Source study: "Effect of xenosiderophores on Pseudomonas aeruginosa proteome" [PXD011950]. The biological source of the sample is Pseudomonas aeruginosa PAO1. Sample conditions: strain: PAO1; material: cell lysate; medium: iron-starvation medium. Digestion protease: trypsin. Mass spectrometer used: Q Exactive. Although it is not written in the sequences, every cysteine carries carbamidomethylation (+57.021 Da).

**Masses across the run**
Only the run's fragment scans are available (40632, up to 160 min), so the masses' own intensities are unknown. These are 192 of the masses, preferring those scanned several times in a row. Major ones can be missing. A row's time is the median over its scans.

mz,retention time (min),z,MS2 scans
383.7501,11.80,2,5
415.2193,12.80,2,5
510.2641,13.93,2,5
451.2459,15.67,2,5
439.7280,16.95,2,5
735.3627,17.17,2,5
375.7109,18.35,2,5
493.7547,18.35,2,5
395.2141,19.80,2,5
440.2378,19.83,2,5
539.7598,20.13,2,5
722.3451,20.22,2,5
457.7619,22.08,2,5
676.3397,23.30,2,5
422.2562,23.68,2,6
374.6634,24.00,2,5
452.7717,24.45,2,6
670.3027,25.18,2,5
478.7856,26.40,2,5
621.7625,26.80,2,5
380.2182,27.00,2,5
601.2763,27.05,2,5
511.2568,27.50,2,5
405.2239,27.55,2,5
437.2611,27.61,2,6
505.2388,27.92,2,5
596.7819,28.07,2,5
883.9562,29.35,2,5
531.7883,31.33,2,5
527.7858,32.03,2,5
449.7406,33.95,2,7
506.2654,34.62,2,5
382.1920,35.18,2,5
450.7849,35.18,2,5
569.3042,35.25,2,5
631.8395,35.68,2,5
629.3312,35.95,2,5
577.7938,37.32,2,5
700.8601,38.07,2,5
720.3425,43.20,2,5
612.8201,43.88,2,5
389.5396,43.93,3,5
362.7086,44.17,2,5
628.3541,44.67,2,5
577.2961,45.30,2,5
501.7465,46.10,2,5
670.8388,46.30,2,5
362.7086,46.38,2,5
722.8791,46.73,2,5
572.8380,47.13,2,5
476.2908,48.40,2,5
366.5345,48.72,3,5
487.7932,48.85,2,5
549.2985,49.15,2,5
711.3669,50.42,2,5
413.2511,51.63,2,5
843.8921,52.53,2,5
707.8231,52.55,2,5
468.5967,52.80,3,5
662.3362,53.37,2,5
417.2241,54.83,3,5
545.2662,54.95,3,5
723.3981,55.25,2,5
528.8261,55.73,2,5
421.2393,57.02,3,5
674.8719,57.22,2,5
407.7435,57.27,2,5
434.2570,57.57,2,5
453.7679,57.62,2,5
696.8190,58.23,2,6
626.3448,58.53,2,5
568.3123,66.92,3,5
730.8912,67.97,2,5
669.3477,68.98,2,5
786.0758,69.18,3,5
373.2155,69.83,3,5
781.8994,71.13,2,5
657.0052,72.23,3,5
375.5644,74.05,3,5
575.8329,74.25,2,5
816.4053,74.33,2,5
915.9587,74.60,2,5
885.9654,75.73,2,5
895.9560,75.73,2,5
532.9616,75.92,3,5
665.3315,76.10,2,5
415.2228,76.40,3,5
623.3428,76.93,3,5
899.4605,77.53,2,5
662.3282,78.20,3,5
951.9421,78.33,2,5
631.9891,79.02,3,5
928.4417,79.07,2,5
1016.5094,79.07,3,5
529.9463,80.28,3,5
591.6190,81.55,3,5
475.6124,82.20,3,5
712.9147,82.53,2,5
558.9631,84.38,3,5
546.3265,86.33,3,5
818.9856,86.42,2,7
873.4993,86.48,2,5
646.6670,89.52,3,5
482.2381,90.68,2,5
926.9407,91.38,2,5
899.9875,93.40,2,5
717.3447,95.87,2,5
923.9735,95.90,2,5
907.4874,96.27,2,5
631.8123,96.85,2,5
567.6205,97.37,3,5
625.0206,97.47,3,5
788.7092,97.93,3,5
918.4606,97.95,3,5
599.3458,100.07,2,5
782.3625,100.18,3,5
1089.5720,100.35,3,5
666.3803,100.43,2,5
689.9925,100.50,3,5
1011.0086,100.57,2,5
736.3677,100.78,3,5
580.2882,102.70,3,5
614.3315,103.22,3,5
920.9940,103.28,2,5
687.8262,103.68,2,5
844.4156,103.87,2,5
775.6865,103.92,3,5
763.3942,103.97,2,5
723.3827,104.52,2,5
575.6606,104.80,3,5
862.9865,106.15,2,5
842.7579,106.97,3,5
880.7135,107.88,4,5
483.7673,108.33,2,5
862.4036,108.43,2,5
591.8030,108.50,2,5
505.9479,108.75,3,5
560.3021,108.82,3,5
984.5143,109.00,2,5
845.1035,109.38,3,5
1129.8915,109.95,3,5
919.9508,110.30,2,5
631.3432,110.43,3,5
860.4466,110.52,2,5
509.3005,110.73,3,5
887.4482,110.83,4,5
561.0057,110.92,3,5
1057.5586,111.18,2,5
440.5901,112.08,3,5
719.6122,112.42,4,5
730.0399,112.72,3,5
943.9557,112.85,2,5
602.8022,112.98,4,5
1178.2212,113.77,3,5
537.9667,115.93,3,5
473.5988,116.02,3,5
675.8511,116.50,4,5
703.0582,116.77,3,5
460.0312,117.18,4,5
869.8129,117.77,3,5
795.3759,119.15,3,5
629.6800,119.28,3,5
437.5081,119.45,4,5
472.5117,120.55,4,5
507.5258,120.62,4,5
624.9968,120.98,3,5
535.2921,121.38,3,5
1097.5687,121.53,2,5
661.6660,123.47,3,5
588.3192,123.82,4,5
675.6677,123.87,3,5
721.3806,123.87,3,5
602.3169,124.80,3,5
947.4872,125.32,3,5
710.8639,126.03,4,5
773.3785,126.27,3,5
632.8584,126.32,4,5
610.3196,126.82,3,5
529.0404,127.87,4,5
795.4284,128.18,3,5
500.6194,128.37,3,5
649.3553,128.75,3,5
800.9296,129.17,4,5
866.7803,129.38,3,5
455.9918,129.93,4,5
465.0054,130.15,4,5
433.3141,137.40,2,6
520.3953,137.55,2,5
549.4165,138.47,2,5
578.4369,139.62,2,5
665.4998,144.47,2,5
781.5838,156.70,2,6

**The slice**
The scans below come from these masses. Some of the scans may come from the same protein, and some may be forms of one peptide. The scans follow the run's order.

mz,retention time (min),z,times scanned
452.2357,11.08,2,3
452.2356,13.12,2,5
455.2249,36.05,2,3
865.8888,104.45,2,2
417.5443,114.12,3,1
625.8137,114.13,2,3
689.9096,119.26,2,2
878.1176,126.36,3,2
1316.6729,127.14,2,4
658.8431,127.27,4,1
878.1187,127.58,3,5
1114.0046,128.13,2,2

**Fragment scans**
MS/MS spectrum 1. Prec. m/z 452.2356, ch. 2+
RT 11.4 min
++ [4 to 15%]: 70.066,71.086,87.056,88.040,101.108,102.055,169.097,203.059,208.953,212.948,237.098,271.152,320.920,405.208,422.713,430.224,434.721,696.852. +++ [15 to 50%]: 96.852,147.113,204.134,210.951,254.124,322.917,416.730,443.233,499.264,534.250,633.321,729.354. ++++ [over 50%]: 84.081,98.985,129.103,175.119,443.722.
Shortlist:
1. NRVETER	confident
Source protein: Pyoverdine synthetase D (pvdD, Q9I182)
What each peak is:
| m/z | ion |
|---|---|
| 175.119 | y1 |
| 405.208 | y3 |
| 534.250 | y4 |
| 633.321 | y5 |
| 271.152 | b2 |
| 499.264 | b4 |
| 729.354 | b6 |
| 254.124 | b2-NH3 |
| 87.056 | a1 |
| 443.233 | parent-H2O++ |
| 443.722 | parent-NH3++ |
| 102.055 | imm. E |

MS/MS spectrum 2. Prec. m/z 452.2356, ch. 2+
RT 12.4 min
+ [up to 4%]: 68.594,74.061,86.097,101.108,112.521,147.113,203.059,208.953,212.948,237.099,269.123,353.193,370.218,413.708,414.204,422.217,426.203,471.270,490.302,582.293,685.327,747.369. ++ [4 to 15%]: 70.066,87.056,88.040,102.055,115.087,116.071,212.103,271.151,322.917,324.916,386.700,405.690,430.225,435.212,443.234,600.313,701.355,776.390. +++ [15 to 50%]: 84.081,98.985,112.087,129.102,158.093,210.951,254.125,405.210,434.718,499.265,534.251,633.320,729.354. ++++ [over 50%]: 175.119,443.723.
The same precursor as scan 1. The peaks in common include that scan's b2, b4, b6, y1, y3, y4 and y5.
Shortlist:
1. NRVETER	confident
Source protein: Pyoverdine synthetase D (pvdD, Q9I182)
What each peak is:
| m/z | ion |
|---|---|
| 175.119 | y1 |
| 405.210 | y3 |
| 534.251 | y4 |
| 633.320 | y5 |
| 271.151 | b2 |
| 370.218 | b3 |
| 499.265 | b4 |
| 600.313 | b5 |
| 729.354 | b6 |
| 158.093 | y1-NH3 |
| 386.700 | y6-NH3++ |
| 254.125 | b2-NH3 |
| 353.193 | b3-NH3 |
| 582.293 | b5-H2O |
| 87.056 | a1 |
| 471.270 | a4 |
| 701.355 | a6 |
| 443.234 | parent-H2O++ |
| 443.723 | parent-NH3++ |
| 74.061 | imm. T |
| 102.055 | imm. E |
| 112.087 | imm. R-NH3 |

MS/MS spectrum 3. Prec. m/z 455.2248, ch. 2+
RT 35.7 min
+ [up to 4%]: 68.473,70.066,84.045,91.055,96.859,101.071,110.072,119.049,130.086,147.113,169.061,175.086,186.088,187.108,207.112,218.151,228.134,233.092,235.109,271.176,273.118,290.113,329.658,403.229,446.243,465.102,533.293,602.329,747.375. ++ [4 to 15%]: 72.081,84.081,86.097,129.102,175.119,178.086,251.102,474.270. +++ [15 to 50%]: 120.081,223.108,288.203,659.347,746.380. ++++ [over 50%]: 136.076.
Shortlist:
1. YSGQADIR	confident
Source protein: Pyoverdine synthetase D (pvdD, Q9I182)
What each peak is:
| m/z | ion |
|---|---|
| 175.119 | y1 |
| 288.203 | y2 |
| 403.229 | y3 |
| 474.270 | y4 |
| 602.329 | y5 |
| 659.347 | y6 |
| 746.380 | y7 |
| 251.102 | b2 |
| 271.176 | y2-NH3 |
| 233.092 | b2-H2O |
| 290.113 | b3-H2O |
| 223.108 | a2 |
| 186.088 | internal GQ |
| 273.118 | internal SGQ |
| 84.045 | imm. Q-NH3 |
| 86.097 | imm. L/I |
| 101.071 | imm. Q |
| 136.076 | imm. Y |

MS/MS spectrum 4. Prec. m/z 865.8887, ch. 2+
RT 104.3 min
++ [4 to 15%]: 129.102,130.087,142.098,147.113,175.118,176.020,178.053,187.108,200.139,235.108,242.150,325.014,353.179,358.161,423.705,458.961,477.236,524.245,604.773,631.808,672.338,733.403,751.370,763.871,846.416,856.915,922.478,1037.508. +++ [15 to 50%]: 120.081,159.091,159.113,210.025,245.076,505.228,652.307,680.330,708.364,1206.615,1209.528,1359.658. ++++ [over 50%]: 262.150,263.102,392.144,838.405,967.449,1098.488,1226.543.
Shortlist:
1. FDELQMESVQFDSR	confident
Source protein: Pyoverdine synthetase D (pvdD, Q9I182)
What each peak is:
| m/z | ion |
|---|---|
| 175.118 | y1 |
| 262.150 | y2 |
| 524.245 | y4 |
| 652.307 | y5 |
| 751.370 | y6 |
| 838.405 | y7 |
| 967.449 | y8 |
| 1098.488 | y9 |
| 1226.543 | y10 |
| 263.102 | b2 |
| 392.144 | b3 |
| 505.228 | b4 |
| 1209.528 | y10-NH3 |
| 604.773 | y10-H2O++ |
| 235.108 | a2 |
| 477.236 | a4 |
| 159.113 | internal SV-CO |
| 187.108 | internal SV |
| 242.150 | internal LQ |
| 245.076 | internal DE |
| 358.161 | internal DEL |
| 120.081 | imm. F |

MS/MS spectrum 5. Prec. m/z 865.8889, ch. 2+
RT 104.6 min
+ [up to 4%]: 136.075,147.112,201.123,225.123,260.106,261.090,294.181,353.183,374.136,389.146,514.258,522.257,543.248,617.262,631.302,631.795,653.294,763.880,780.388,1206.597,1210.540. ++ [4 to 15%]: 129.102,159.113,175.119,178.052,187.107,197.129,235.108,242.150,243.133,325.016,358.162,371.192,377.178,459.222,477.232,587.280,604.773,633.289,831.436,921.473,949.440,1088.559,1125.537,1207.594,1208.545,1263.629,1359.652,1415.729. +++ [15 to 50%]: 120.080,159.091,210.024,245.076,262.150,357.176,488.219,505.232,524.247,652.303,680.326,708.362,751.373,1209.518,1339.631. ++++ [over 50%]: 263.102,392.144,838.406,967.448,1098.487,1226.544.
Same precursor as scan 4 and at about the same time. Recurring here: scan 4's y2, y4, y5, y6, y7, y8, y9 and y10.
Shortlist:
1. FDELQMESVQFDSR	confident
Source protein: Pyoverdine synthetase D (pvdD, Q9I182)
What each peak is:
| m/z | ion |
|---|---|
| 175.119 | y1 |
| 262.150 | y2 |
| 377.178 | y3 |
| 524.247 | y4 |
| 652.303 | y5 |
| 751.373 | y6 |
| 838.406 | y7 |
| 967.448 | y8 |
| 1098.487 | y9 |
| 1226.544 | y10 |
| 1339.631 | y11 |
| 263.102 | b2 |
| 392.144 | b3 |
| 505.232 | b4 |
| 633.289 | b5 |
| 949.440 | y8-H2O |
| 1208.545 | y10-H2O |
| 1209.518 | y10-NH3 |
| 604.773 | y10-H2O++ |
| 374.136 | b3-H2O |
| 235.108 | a2 |
| 477.232 | a4 |
| 159.113 | internal SV-CO |
| 187.107 | internal SV |
| 225.123 | internal EL-H2O |
| 242.150 | internal LQ |
| 243.133 | internal EL |
| 245.076 | internal DE |
| 260.106 | internal QM |
| 261.090 | internal ME |
| 353.183 | internal ELQ-H2O |
| 358.162 | internal DEL |
| 371.192 | internal ELQ |
| 389.146 | internal QME |
| 120.080 | imm. F |

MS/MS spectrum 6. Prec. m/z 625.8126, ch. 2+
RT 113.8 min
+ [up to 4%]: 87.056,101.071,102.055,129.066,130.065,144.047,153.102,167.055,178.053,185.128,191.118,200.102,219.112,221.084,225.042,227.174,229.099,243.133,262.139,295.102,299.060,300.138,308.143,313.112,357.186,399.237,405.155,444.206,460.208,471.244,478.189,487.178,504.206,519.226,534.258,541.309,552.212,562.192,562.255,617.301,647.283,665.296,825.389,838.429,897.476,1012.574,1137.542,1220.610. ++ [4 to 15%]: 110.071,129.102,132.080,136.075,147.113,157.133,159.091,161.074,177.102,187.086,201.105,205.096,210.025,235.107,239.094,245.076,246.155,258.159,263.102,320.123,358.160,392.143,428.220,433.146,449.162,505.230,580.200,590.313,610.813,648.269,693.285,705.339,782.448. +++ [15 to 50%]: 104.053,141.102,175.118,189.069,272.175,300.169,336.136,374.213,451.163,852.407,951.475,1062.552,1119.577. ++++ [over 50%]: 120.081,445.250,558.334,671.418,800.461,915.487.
Shortlist:
1. MGFDELLAQAR	confident
Source protein: Pyoverdine synthetase D (pvdD, Q9I182)
What each peak is:
| m/z | ion |
|---|---|
| 175.118 | y1 |
| 246.155 | y2 |
| 374.213 | y3 |
| 445.250 | y4 |
| 558.334 | y5 |
| 671.418 | y6 |
| 800.461 | y7 |
| 915.487 | y8 |
| 1062.552 | y9 |
| 1119.577 | y10 |
| 189.069 | b2 |
| 336.136 | b3 |
| 451.163 | b4 |
| 580.200 | b5 |
| 693.285 | b6 |
| 357.186 | y3-NH3 |
| 428.220 | y4-NH3 |
| 541.309 | y5-NH3 |
| 782.448 | y7-H2O |
| 897.476 | y8-H2O |
| 562.192 | b5-H2O |
| 161.074 | a2 |
| 308.143 | a3 |
| 552.212 | a5 |
| 665.296 | a6 |
| 617.301 | parent-NH3++ |
| 157.133 | internal LA-CO |
| 177.102 | internal GF-CO |
| 185.128 | internal LA |
| 200.102 | internal AQ |
| 205.096 | internal GF |
| 227.174 | internal LL |
| 235.107 | internal FD-CO |
| 243.133 | internal EL |
| 245.076 | internal DE |
| 263.102 | internal FD |
| 320.123 | internal GFD |
| 358.160 | internal DEL |
| 392.143 | internal FDE |
| 449.162 | internal GFDE |
| 471.244 | internal DELL |
| 505.230 | internal FDEL |
| 101.071 | imm. Q |
| 102.055 | imm. E |
| 104.053 | imm. M |
| 120.081 | imm. F |

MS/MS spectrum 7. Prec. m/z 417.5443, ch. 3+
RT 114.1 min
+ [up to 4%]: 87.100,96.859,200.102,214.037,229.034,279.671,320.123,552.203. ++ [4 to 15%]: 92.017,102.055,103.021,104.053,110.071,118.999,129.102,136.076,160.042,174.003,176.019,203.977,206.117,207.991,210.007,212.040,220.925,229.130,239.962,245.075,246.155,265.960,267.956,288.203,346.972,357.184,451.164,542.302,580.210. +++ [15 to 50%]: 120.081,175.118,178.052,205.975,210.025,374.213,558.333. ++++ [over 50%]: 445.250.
The same neutral mass as scan 6, in a different charge state and at about the same time. The peaks in common include scan 6's b4, b5, y1, y2, y3, y4 and y5.
Shortlist:
1. MGFDELLAQAR	confident
Source protein: Pyoverdine synthetase D (pvdD, Q9I182)
What each peak is:
| m/z | ion |
|---|---|
| 175.118 | y1 |
| 246.155 | y2 |
| 374.213 | y3 |
| 445.250 | y4 |
| 558.333 | y5 |
| 279.671 | y5++ |
| 451.164 | b4 |
| 580.210 | b5 |
| 229.130 | y2-NH3 |
| 357.184 | y3-NH3 |
| 200.102 | internal AQ |
| 245.075 | internal DE |
| 320.123 | internal GFD |
| 102.055 | imm. E |
| 104.053 | imm. M |
| 120.081 | imm. F |

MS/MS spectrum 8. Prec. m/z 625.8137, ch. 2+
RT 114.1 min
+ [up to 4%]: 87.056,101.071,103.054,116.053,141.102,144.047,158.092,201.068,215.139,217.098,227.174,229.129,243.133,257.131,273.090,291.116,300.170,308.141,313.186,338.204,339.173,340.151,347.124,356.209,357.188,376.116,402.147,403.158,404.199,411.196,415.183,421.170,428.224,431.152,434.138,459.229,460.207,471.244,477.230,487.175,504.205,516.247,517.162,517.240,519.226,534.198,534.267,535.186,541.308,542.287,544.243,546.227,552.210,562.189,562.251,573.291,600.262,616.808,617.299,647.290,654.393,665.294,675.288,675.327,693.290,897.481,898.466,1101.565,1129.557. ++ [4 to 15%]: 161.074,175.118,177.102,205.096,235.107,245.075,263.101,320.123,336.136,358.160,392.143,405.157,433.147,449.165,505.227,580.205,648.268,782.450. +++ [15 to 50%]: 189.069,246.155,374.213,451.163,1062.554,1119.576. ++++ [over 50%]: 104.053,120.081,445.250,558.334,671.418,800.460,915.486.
The same neutral mass as scan 7, at another charge and at about the same time. Shared peaks include scan 7's b4, b5, y1, y2, y3, y4 and y5.
Shortlist:
1. MGFDELLAQAR	confident
Source protein: Pyoverdine synthetase D (pvdD, Q9I182)
What each peak is:
| m/z | ion |
|---|---|
| 175.118 | y1 |
| 246.155 | y2 |
| 374.213 | y3 |
| 445.250 | y4 |
| 558.334 | y5 |
| 671.418 | y6 |
| 800.460 | y7 |
| 915.486 | y8 |
| 1062.554 | y9 |
| 1119.576 | y10 |
| 189.069 | b2 |
| 336.136 | b3 |
| 451.163 | b4 |
| 580.205 | b5 |
| 693.290 | b6 |
| 158.092 | y1-NH3 |
| 229.129 | y2-NH3 |
| 357.188 | y3-NH3 |
| 428.224 | y4-NH3 |
| 541.308 | y5-NH3 |
| 654.393 | y6-NH3 |
| 782.450 | y7-H2O |
| 897.481 | y8-H2O |
| 898.466 | y8-NH3 |
| 1101.565 | y10-H2O |
| 161.074 | a2 |
| 308.141 | a3 |
| 552.210 | a5 |
| 665.294 | a6 |
| 616.808 | parent-H2O++ |
| 617.299 | parent-NH3++ |
| 177.102 | internal GF-CO |
| 205.096 | internal GF |
| 215.139 | internal EL-CO |
| 227.174 | internal LL |
| 235.107 | internal FD-CO |
| 243.133 | internal EL |
| 245.075 | internal DE |
| 263.101 | internal FD |
| 313.186 | internal LAQ |
| 320.123 | internal GFD |
| 340.151 | internal DEL-H2O |
| 358.160 | internal DEL |
| 392.143 | internal FDE |
| 449.165 | internal GFDE |
| 471.244 | internal DELL |
| 505.227 | internal FDEL |
| 101.071 | imm. Q |
| 104.053 | imm. M |
| 120.081 | imm. F |

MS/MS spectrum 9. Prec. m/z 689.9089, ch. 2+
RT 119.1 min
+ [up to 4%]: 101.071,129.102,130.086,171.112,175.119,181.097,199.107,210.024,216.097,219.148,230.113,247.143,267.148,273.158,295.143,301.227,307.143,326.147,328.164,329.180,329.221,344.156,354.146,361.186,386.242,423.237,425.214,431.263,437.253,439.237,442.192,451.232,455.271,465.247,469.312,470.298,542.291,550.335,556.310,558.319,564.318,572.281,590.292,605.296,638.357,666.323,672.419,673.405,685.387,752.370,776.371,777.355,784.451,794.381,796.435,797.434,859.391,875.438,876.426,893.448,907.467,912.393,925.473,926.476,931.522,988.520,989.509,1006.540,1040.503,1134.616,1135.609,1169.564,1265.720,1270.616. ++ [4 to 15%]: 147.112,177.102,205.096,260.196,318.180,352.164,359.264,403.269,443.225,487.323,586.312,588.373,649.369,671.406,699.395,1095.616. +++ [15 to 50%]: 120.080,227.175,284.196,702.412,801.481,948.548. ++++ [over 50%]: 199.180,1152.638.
Shortlist:
1. LIGFFVNTQVLK	confident
Source protein: Pyoverdine synthetase D (pvdD, Q9I182)
What each peak is:
| m/z | ion |
|---|---|
| 147.112 | y1 |
| 260.196 | y2 |
| 359.264 | y3 |
| 487.323 | y4 |
| 588.373 | y5 |
| 702.412 | y6 |
| 801.481 | y7 |
| 948.548 | y8 |
| 1095.616 | y9 |
| 1152.638 | y10 |
| 1265.720 | y11 |
| 227.175 | b2 |
| 284.196 | b3 |
| 431.263 | b4 |
| 129.102 | y1-H2O |
| 130.086 | y1-NH3 |
| 469.312 | y4-H2O |
| 470.298 | y4-NH3 |
| 685.387 | y6-NH3 |
| 784.451 | y7-NH3 |
| 931.522 | y8-NH3 |
| 1134.616 | y10-H2O |
| 1135.609 | y10-NH3 |
| 199.180 | a2 |
| 403.269 | a4 |
| 171.112 | internal IG |
| 177.102 | internal GF-CO |
| 205.096 | internal GF |
| 216.097 | internal NT |
| 219.148 | internal FV-CO |
| 230.113 | internal TQ |
| 247.143 | internal FV |
| 267.148 | internal FF-CO |
| 295.143 | internal FF |
| 318.180 | internal IGF |
| 326.147 | internal NTQ-H2O |
| 329.180 | internal TQV |
| 344.156 | internal NTQ |
| 352.164 | internal GFF |
| 361.186 | internal FVN |
| 443.225 | internal VNTQ |
| 451.232 | internal GFFV |
| 465.247 | internal IGFF |
| 101.071 | imm. Q |
| 120.080 | imm. F |
Likely co-fragmented peptide: RGVAAMLPTQDEFPYTIR (3+), giving y1 175.119, b5 455.271, b6 586.312, y5 649.369, b7 699.395, y6 796.435, y7 925.473, y8 1040.503

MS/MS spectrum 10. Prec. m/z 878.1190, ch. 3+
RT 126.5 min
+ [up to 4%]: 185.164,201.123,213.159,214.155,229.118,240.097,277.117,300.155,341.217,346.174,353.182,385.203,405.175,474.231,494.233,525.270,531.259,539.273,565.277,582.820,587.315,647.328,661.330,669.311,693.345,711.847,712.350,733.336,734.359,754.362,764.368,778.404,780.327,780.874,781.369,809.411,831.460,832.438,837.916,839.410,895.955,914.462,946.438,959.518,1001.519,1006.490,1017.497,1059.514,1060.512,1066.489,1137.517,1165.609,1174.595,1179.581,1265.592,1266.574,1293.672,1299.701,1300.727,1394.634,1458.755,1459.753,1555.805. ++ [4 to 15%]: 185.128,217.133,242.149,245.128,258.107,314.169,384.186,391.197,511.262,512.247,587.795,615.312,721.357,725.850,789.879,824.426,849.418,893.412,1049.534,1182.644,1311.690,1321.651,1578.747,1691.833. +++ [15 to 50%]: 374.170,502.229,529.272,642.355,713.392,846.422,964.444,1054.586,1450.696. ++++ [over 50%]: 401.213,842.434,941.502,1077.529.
Shortlist:
1. ALEAQAHQDLPFEQLVEALQPER	confident
Source protein: Pyoverdine synthetase D (pvdD, Q9I182)
What each peak is:
| m/z | ion |
|---|---|
| 401.213 | y3 |
| 529.272 | y4 |
| 642.355 | y5 |
| 713.392 | y6 |
| 842.434 | y7 |
| 941.502 | y8 |
| 1054.586 | y9 |
| 1182.644 | y10 |
| 1311.690 | y11 |
| 1458.755 | y12 |
| 1555.805 | y13 |
| 778.404 | y13++ |
| 185.128 | b2 |
| 314.169 | b3 |
| 385.203 | b4 |
| 721.357 | b7 |
| 849.418 | b8 |
| 964.444 | b9 |
| 1077.529 | b10 |
| 539.273 | b10++ |
| 587.795 | b11++ |
| 1321.651 | b12 |
| 661.330 | b12++ |
| 1450.696 | b13 |
| 725.850 | b13++ |
| 1578.747 | b14 |
| 789.879 | b14++ |
| 1691.833 | b15 |
| 846.422 | b15++ |
| 895.955 | b16++ |
| 384.186 | y3-NH3 |
| 511.262 | y4-H2O |
| 512.247 | y4-NH3 |
| 824.426 | y7-H2O |
| 1165.609 | y10-NH3 |
| 582.820 | y10-H2O++ |
| 1293.672 | y11-H2O |
| 946.438 | b9-H2O |
| 1059.514 | b10-H2O |
| 1060.512 | b10-NH3 |
| 780.874 | b14-H2O++ |
| 781.369 | b14-NH3++ |
| 1049.534 | a10 |
| 185.164 | internal LV-CO |
| 201.123 | internal DL-CO |
| 213.159 | internal LV |
| 214.155 | internal QL-CO |
| 217.133 | internal PF-CO |
| 229.118 | internal DL |
| 240.097 | internal EQ-H2O |
| 242.149 | internal QL |
| 245.128 | internal PF |
| 258.107 | internal EQ |
| 277.117 | internal FE |
| 300.155 | internal VEA |
| 341.217 | internal QLV |
| 374.170 | internal PFE |
| 405.175 | internal FEQ |
| 494.233 | internal HQDL |
| 502.229 | internal PFEQ |
| 615.312 | internal PFEQL |
| 1459.753 | y12 isotope |

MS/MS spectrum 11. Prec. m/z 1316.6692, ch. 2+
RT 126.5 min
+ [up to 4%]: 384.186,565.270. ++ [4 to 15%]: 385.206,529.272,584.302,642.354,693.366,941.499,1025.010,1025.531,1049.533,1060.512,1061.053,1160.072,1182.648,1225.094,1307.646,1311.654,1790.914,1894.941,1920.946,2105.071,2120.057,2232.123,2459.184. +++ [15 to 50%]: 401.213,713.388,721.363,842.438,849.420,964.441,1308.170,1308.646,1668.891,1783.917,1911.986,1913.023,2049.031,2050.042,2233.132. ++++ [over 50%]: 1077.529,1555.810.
Same neutral mass as scan 10, at another charge and at about the same time. Recurring here: scan 10's y3, y4, y5, y6, y7, y8, y10 and y13.
Shortlist:
1. ALEAQAHQDLPFEQLVEALQPER	confident
Source protein: Pyoverdine synthetase D (pvdD, Q9I182)
What each peak is:
| m/z | ion |
|---|---|
| 401.213 | y3 |
| 529.272 | y4 |
| 642.354 | y5 |
| 713.388 | y6 |
| 842.438 | y7 |
| 941.499 | y8 |
| 1182.648 | y10 |
| 1555.810 | y13 |
| 1668.891 | y14 |
| 1783.917 | y15 |
| 1911.986 | y16 |
| 2049.031 | y17 |
| 1025.010 | y17++ |
| 2120.057 | y18 |
| 1160.072 | y20++ |
| 385.206 | b4 |
| 584.302 | b6 |
| 721.363 | b7 |
| 849.420 | b8 |
| 964.441 | b9 |
| 1077.529 | b10 |
| 1790.914 | b16 |
| 2232.123 | b20 |
| 384.186 | y3-NH3 |
| 1894.941 | y16-NH3 |
| 1060.512 | b10-NH3 |
| 693.366 | a7 |
| 1049.533 | a10 |
| 1307.646 | parent-H2O++ |
| 1308.170 | parent-NH3++ |
| 2050.042 | y17 isotope |
| 2233.132 | b20 isotope |

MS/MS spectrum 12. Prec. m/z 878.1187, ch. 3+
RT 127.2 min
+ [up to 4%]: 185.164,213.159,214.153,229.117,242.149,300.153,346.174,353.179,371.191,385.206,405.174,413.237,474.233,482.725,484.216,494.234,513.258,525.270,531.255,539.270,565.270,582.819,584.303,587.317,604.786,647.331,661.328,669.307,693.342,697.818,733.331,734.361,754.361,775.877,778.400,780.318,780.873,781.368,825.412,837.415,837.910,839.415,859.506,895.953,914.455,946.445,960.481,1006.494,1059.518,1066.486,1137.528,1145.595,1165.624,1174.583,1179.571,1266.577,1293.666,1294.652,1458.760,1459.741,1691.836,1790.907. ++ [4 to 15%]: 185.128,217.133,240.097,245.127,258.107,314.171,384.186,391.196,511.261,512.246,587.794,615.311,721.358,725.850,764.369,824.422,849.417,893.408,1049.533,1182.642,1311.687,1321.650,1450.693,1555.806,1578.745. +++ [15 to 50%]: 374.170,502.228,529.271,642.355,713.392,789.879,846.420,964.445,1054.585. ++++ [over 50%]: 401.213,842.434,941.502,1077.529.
Same precursor as scan 10. Recurring here: that scan's y7, y8, y9, y10, y11, y12, y13 and y13++.
Shortlist:
1. ALEAQAHQDLPFEQLVEALQPER	confident
Source protein: Pyoverdine synthetase D (pvdD, Q9I182)
What each peak is:
| m/z | ion |
|---|---|
| 401.213 | y3 |
| 529.271 | y4 |
| 642.355 | y5 |
| 713.392 | y6 |
| 842.434 | y7 |
| 941.502 | y8 |
| 1054.585 | y9 |
| 1182.642 | y10 |
| 1311.687 | y11 |
| 1458.760 | y12 |
| 1555.806 | y13 |
| 778.400 | y13++ |
| 185.128 | b2 |
| 314.171 | b3 |
| 385.206 | b4 |
| 584.303 | b6 |
| 721.358 | b7 |
| 849.417 | b8 |
| 964.445 | b9 |
| 482.725 | b9++ |
| 1077.529 | b10 |
| 539.270 | b10++ |
| 1174.583 | b11 |
| 587.794 | b11++ |
| 1321.650 | b12 |
| 661.328 | b12++ |
| 1450.693 | b13 |
| 725.850 | b13++ |
| 1578.745 | b14 |
| 789.879 | b14++ |
| 1691.836 | b15 |
| 846.420 | b15++ |
| 1790.907 | b16 |
| 895.953 | b16++ |
| 960.481 | b17++ |
| 384.186 | y3-NH3 |
| 511.261 | y4-H2O |
| 512.246 | y4-NH3 |
| 824.422 | y7-H2O |
| 825.412 | y7-NH3 |
| 1165.624 | y10-NH3 |
| 582.819 | y10-H2O++ |
| 1293.666 | y11-H2O |
| 1294.652 | y11-NH3 |
| 1059.518 | b10-H2O |
| 780.873 | b14-H2O++ |
| 781.368 | b14-NH3++ |
| 837.415 | b15-H2O++ |
| 837.910 | b15-NH3++ |
| 1049.533 | a10 |
| 185.164 | internal LV-CO |
| 213.159 | internal LV |
| 214.153 | internal QL-CO |
| 217.133 | internal PF-CO |
| 229.117 | internal DL |
| 240.097 | internal EQ-H2O |
| 242.149 | internal QL |
| 245.127 | internal PF |
| 258.107 | internal EQ |
| 300.153 | internal VEA |
| 353.179 | internal EQL-H2O |
| 371.191 | internal EQL |
| 374.170 | internal PFE |
| 405.174 | internal FEQ |
| 413.237 | internal LVEA |
| 494.234 | internal HQDL |
| 502.228 | internal PFEQ |
| 615.311 | internal PFEQL |

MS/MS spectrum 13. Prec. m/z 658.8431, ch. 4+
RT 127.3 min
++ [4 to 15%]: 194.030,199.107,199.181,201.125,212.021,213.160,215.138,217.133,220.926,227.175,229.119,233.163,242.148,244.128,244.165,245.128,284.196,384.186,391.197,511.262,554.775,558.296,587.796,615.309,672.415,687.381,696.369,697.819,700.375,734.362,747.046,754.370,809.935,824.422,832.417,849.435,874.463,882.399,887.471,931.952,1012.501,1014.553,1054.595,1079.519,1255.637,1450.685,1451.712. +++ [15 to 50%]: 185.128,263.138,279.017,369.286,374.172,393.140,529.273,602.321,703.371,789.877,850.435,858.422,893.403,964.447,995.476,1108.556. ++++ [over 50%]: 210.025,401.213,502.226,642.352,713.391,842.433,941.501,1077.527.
The same neutral mass as scan 10, in a different charge state. Shared peaks include that scan's b14++, y3, y4, y5, y6, y7, y8 and y9.
Shortlist:
1. ALEAQAHQDLPFEQLVEALQPER	confident
Source protein: Pyoverdine synthetase D (pvdD, Q9I182)
What each peak is:
| m/z | ion |
|---|---|
| 401.213 | y3 |
| 529.273 | y4 |
| 642.352 | y5 |
| 713.391 | y6 |
| 842.433 | y7 |
| 941.501 | y8 |
| 1054.595 | y9 |
| 185.128 | b2 |
| 964.447 | b9 |
| 1077.527 | b10 |
| 587.796 | b11++ |
| 1450.685 | b13 |
| 789.877 | b14++ |
| 384.186 | y3-NH3 |
| 511.262 | y4-H2O |
| 696.369 | y6-NH3 |
| 824.422 | y7-H2O |
| 201.125 | internal DL-CO |
| 213.160 | internal LV |
| 217.133 | internal PF-CO |
| 229.119 | internal DL |
| 242.148 | internal QL |
| 245.128 | internal PF |
| 374.172 | internal PFE |
| 502.226 | internal PFEQ |
| 615.309 | internal PFEQL |

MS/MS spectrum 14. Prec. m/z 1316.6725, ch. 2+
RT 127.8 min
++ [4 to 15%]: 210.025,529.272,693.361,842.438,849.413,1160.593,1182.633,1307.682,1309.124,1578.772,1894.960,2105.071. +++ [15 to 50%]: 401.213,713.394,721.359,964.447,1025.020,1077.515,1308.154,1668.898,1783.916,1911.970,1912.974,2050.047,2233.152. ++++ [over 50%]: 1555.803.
The same neutral mass as scan 12, at another charge. The peaks in common include scan 12's b10, b14, y3, y4, y6, y7, y10 and y13.
Shortlist:
1. ALEAQAHQDLPFEQLVEALQPER	confident
Source protein: Pyoverdine synthetase D (pvdD, Q9I182)
What each peak is:
| m/z | ion |
|---|---|
| 401.213 | y3 |
| 529.272 | y4 |
| 713.394 | y6 |
| 842.438 | y7 |
| 1182.633 | y10 |
| 1555.803 | y13 |
| 1668.898 | y14 |
| 1783.916 | y15 |
| 1911.970 | y16 |
| 1025.020 | y17++ |
| 721.359 | b7 |
| 849.413 | b8 |
| 964.447 | b9 |
| 1077.515 | b10 |
| 1578.772 | b14 |
| 1894.960 | y16-NH3 |
| 693.361 | a7 |
| 1307.682 | parent-H2O++ |
| 1308.154 | parent-NH3++ |
| 1912.974 | y16 isotope |

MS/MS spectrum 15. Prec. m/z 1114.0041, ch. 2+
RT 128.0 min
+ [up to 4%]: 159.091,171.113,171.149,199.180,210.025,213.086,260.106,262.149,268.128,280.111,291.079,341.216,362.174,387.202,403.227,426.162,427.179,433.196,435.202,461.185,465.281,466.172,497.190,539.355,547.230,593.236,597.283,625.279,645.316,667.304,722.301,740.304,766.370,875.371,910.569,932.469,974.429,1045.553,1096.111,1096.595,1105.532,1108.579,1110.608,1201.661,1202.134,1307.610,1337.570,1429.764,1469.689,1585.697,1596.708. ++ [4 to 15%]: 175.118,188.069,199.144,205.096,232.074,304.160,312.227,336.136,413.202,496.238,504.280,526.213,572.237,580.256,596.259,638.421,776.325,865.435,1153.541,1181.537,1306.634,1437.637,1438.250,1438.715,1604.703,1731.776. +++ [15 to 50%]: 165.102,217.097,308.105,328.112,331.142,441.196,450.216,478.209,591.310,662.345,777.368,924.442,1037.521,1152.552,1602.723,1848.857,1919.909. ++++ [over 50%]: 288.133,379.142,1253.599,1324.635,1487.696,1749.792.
Shortlist:
1. FCAVFDYATDLFDASTVER	confident
Source protein: Pyoverdine synthetase D (pvdD, Q9I182)
What each peak is:
| m/z | ion |
|---|---|
| 175.118 | y1 |
| 304.160 | y2 |
| 403.227 | y3 |
| 504.280 | y4 |
| 591.310 | y5 |
| 662.345 | y6 |
| 777.368 | y7 |
| 924.442 | y8 |
| 1037.521 | y9 |
| 1152.552 | y10 |
| 1253.599 | y11 |
| 1324.635 | y12 |
| 1487.696 | y13 |
| 1602.723 | y14 |
| 1749.792 | y15 |
| 1848.857 | y16 |
| 1919.909 | y17 |
| 308.105 | b2 |
| 379.142 | b3 |
| 478.209 | b4 |
| 625.279 | b5 |
| 740.304 | b6 |
| 645.316 | y6-NH3 |
| 1306.634 | y12-H2O |
| 1307.610 | y12-NH3 |
| 1469.689 | y13-H2O |
| 1585.697 | y14-NH3 |
| 1731.776 | y15-H2O |
| 722.301 | b6-H2O |
| 280.111 | a2 |
| 450.216 | a4 |
| 597.283 | a5 |
| 171.113 | internal AV |
| 232.074 | internal CA |
| 331.142 | internal CAV |
| 426.162 | internal FDY |

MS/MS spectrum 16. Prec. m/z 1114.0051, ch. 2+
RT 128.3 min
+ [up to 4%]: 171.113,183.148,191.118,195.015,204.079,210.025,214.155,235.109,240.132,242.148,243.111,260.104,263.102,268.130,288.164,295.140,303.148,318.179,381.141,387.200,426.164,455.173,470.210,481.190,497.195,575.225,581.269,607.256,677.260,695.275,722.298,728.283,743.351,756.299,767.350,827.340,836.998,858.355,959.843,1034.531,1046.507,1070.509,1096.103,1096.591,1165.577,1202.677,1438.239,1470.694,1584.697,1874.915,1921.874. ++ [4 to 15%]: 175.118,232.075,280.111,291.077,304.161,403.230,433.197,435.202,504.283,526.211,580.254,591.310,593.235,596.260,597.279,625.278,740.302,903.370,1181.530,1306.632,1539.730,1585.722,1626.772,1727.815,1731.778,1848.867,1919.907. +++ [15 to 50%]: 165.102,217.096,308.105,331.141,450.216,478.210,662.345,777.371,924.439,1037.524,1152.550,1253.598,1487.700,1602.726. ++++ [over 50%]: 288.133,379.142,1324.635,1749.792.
Same precursor as scan 15 and at about the same time. The peaks in common include that scan's y10, y11, y12, y13, y14, y15, y16 and y17.
Shortlist:
1. FCAVFDYATDLFDASTVER	confident
Source protein: Pyoverdine synthetase D (pvdD, Q9I182)
What each peak is:
| m/z | ion |
|---|---|
| 175.118 | y1 |
| 304.161 | y2 |
| 403.230 | y3 |
| 591.310 | y5 |
| 662.345 | y6 |
| 777.371 | y7 |
| 924.439 | y8 |
| 1037.524 | y9 |
| 1152.550 | y10 |
| 1253.598 | y11 |
| 1324.635 | y12 |
| 1487.700 | y13 |
| 1602.726 | y14 |
| 1749.792 | y15 |
| 1848.867 | y16 |
| 1919.907 | y17 |
| 308.105 | b2 |
| 379.142 | b3 |
| 478.210 | b4 |
| 625.278 | b5 |
| 740.302 | b6 |
| 903.370 | b7 |
| 1306.632 | y12-H2O |
| 1731.778 | y15-H2O |
| 722.298 | b6-H2O |
| 280.111 | a2 |
| 450.216 | a4 |
| 171.113 | internal AV |
| 204.079 | internal CA-CO |
| 232.075 | internal CA |
| 235.109 | internal YA |
| 263.102 | internal FD |
| 318.179 | internal AVF |
| 331.141 | internal CAV |
| 426.164 | internal FDY |

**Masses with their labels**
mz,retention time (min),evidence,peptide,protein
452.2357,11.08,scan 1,NRVETER,pvdD
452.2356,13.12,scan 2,NRVETER,pvdD
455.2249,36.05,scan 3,YSGQADIR,pvdD
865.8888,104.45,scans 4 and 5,FDELQMESVQFDSR,pvdD
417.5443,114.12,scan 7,MGFDELLAQAR,pvdD
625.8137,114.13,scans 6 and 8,MGFDELLAQAR,pvdD
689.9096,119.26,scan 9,LIGFFVNTQVLK,pvdD
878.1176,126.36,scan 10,ALEAQAHQDLPFEQLVEALQPER,pvdD
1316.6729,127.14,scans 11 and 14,ALEAQAHQDLPFEQLVEALQPER,pvdD
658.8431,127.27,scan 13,ALEAQAHQDLPFEQLVEALQPER,pvdD
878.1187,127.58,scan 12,ALEAQAHQDLPFEQLVEALQPER,pvdD
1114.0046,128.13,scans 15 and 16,FCAVFDYATDLFDASTVER,pvdD

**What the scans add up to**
- Scans 1, 2, 3, 4, 5, 6, 7, 8, 9, 10, 11, 12, 13, 14, 15 and 16: 7 peptides of Pyoverdine synthetase D (pvdD, Q9I182). These scans cover residues 302-309, 318-336, 343-353, 356-378, 405-418 and 435-453 of its 2448 residues.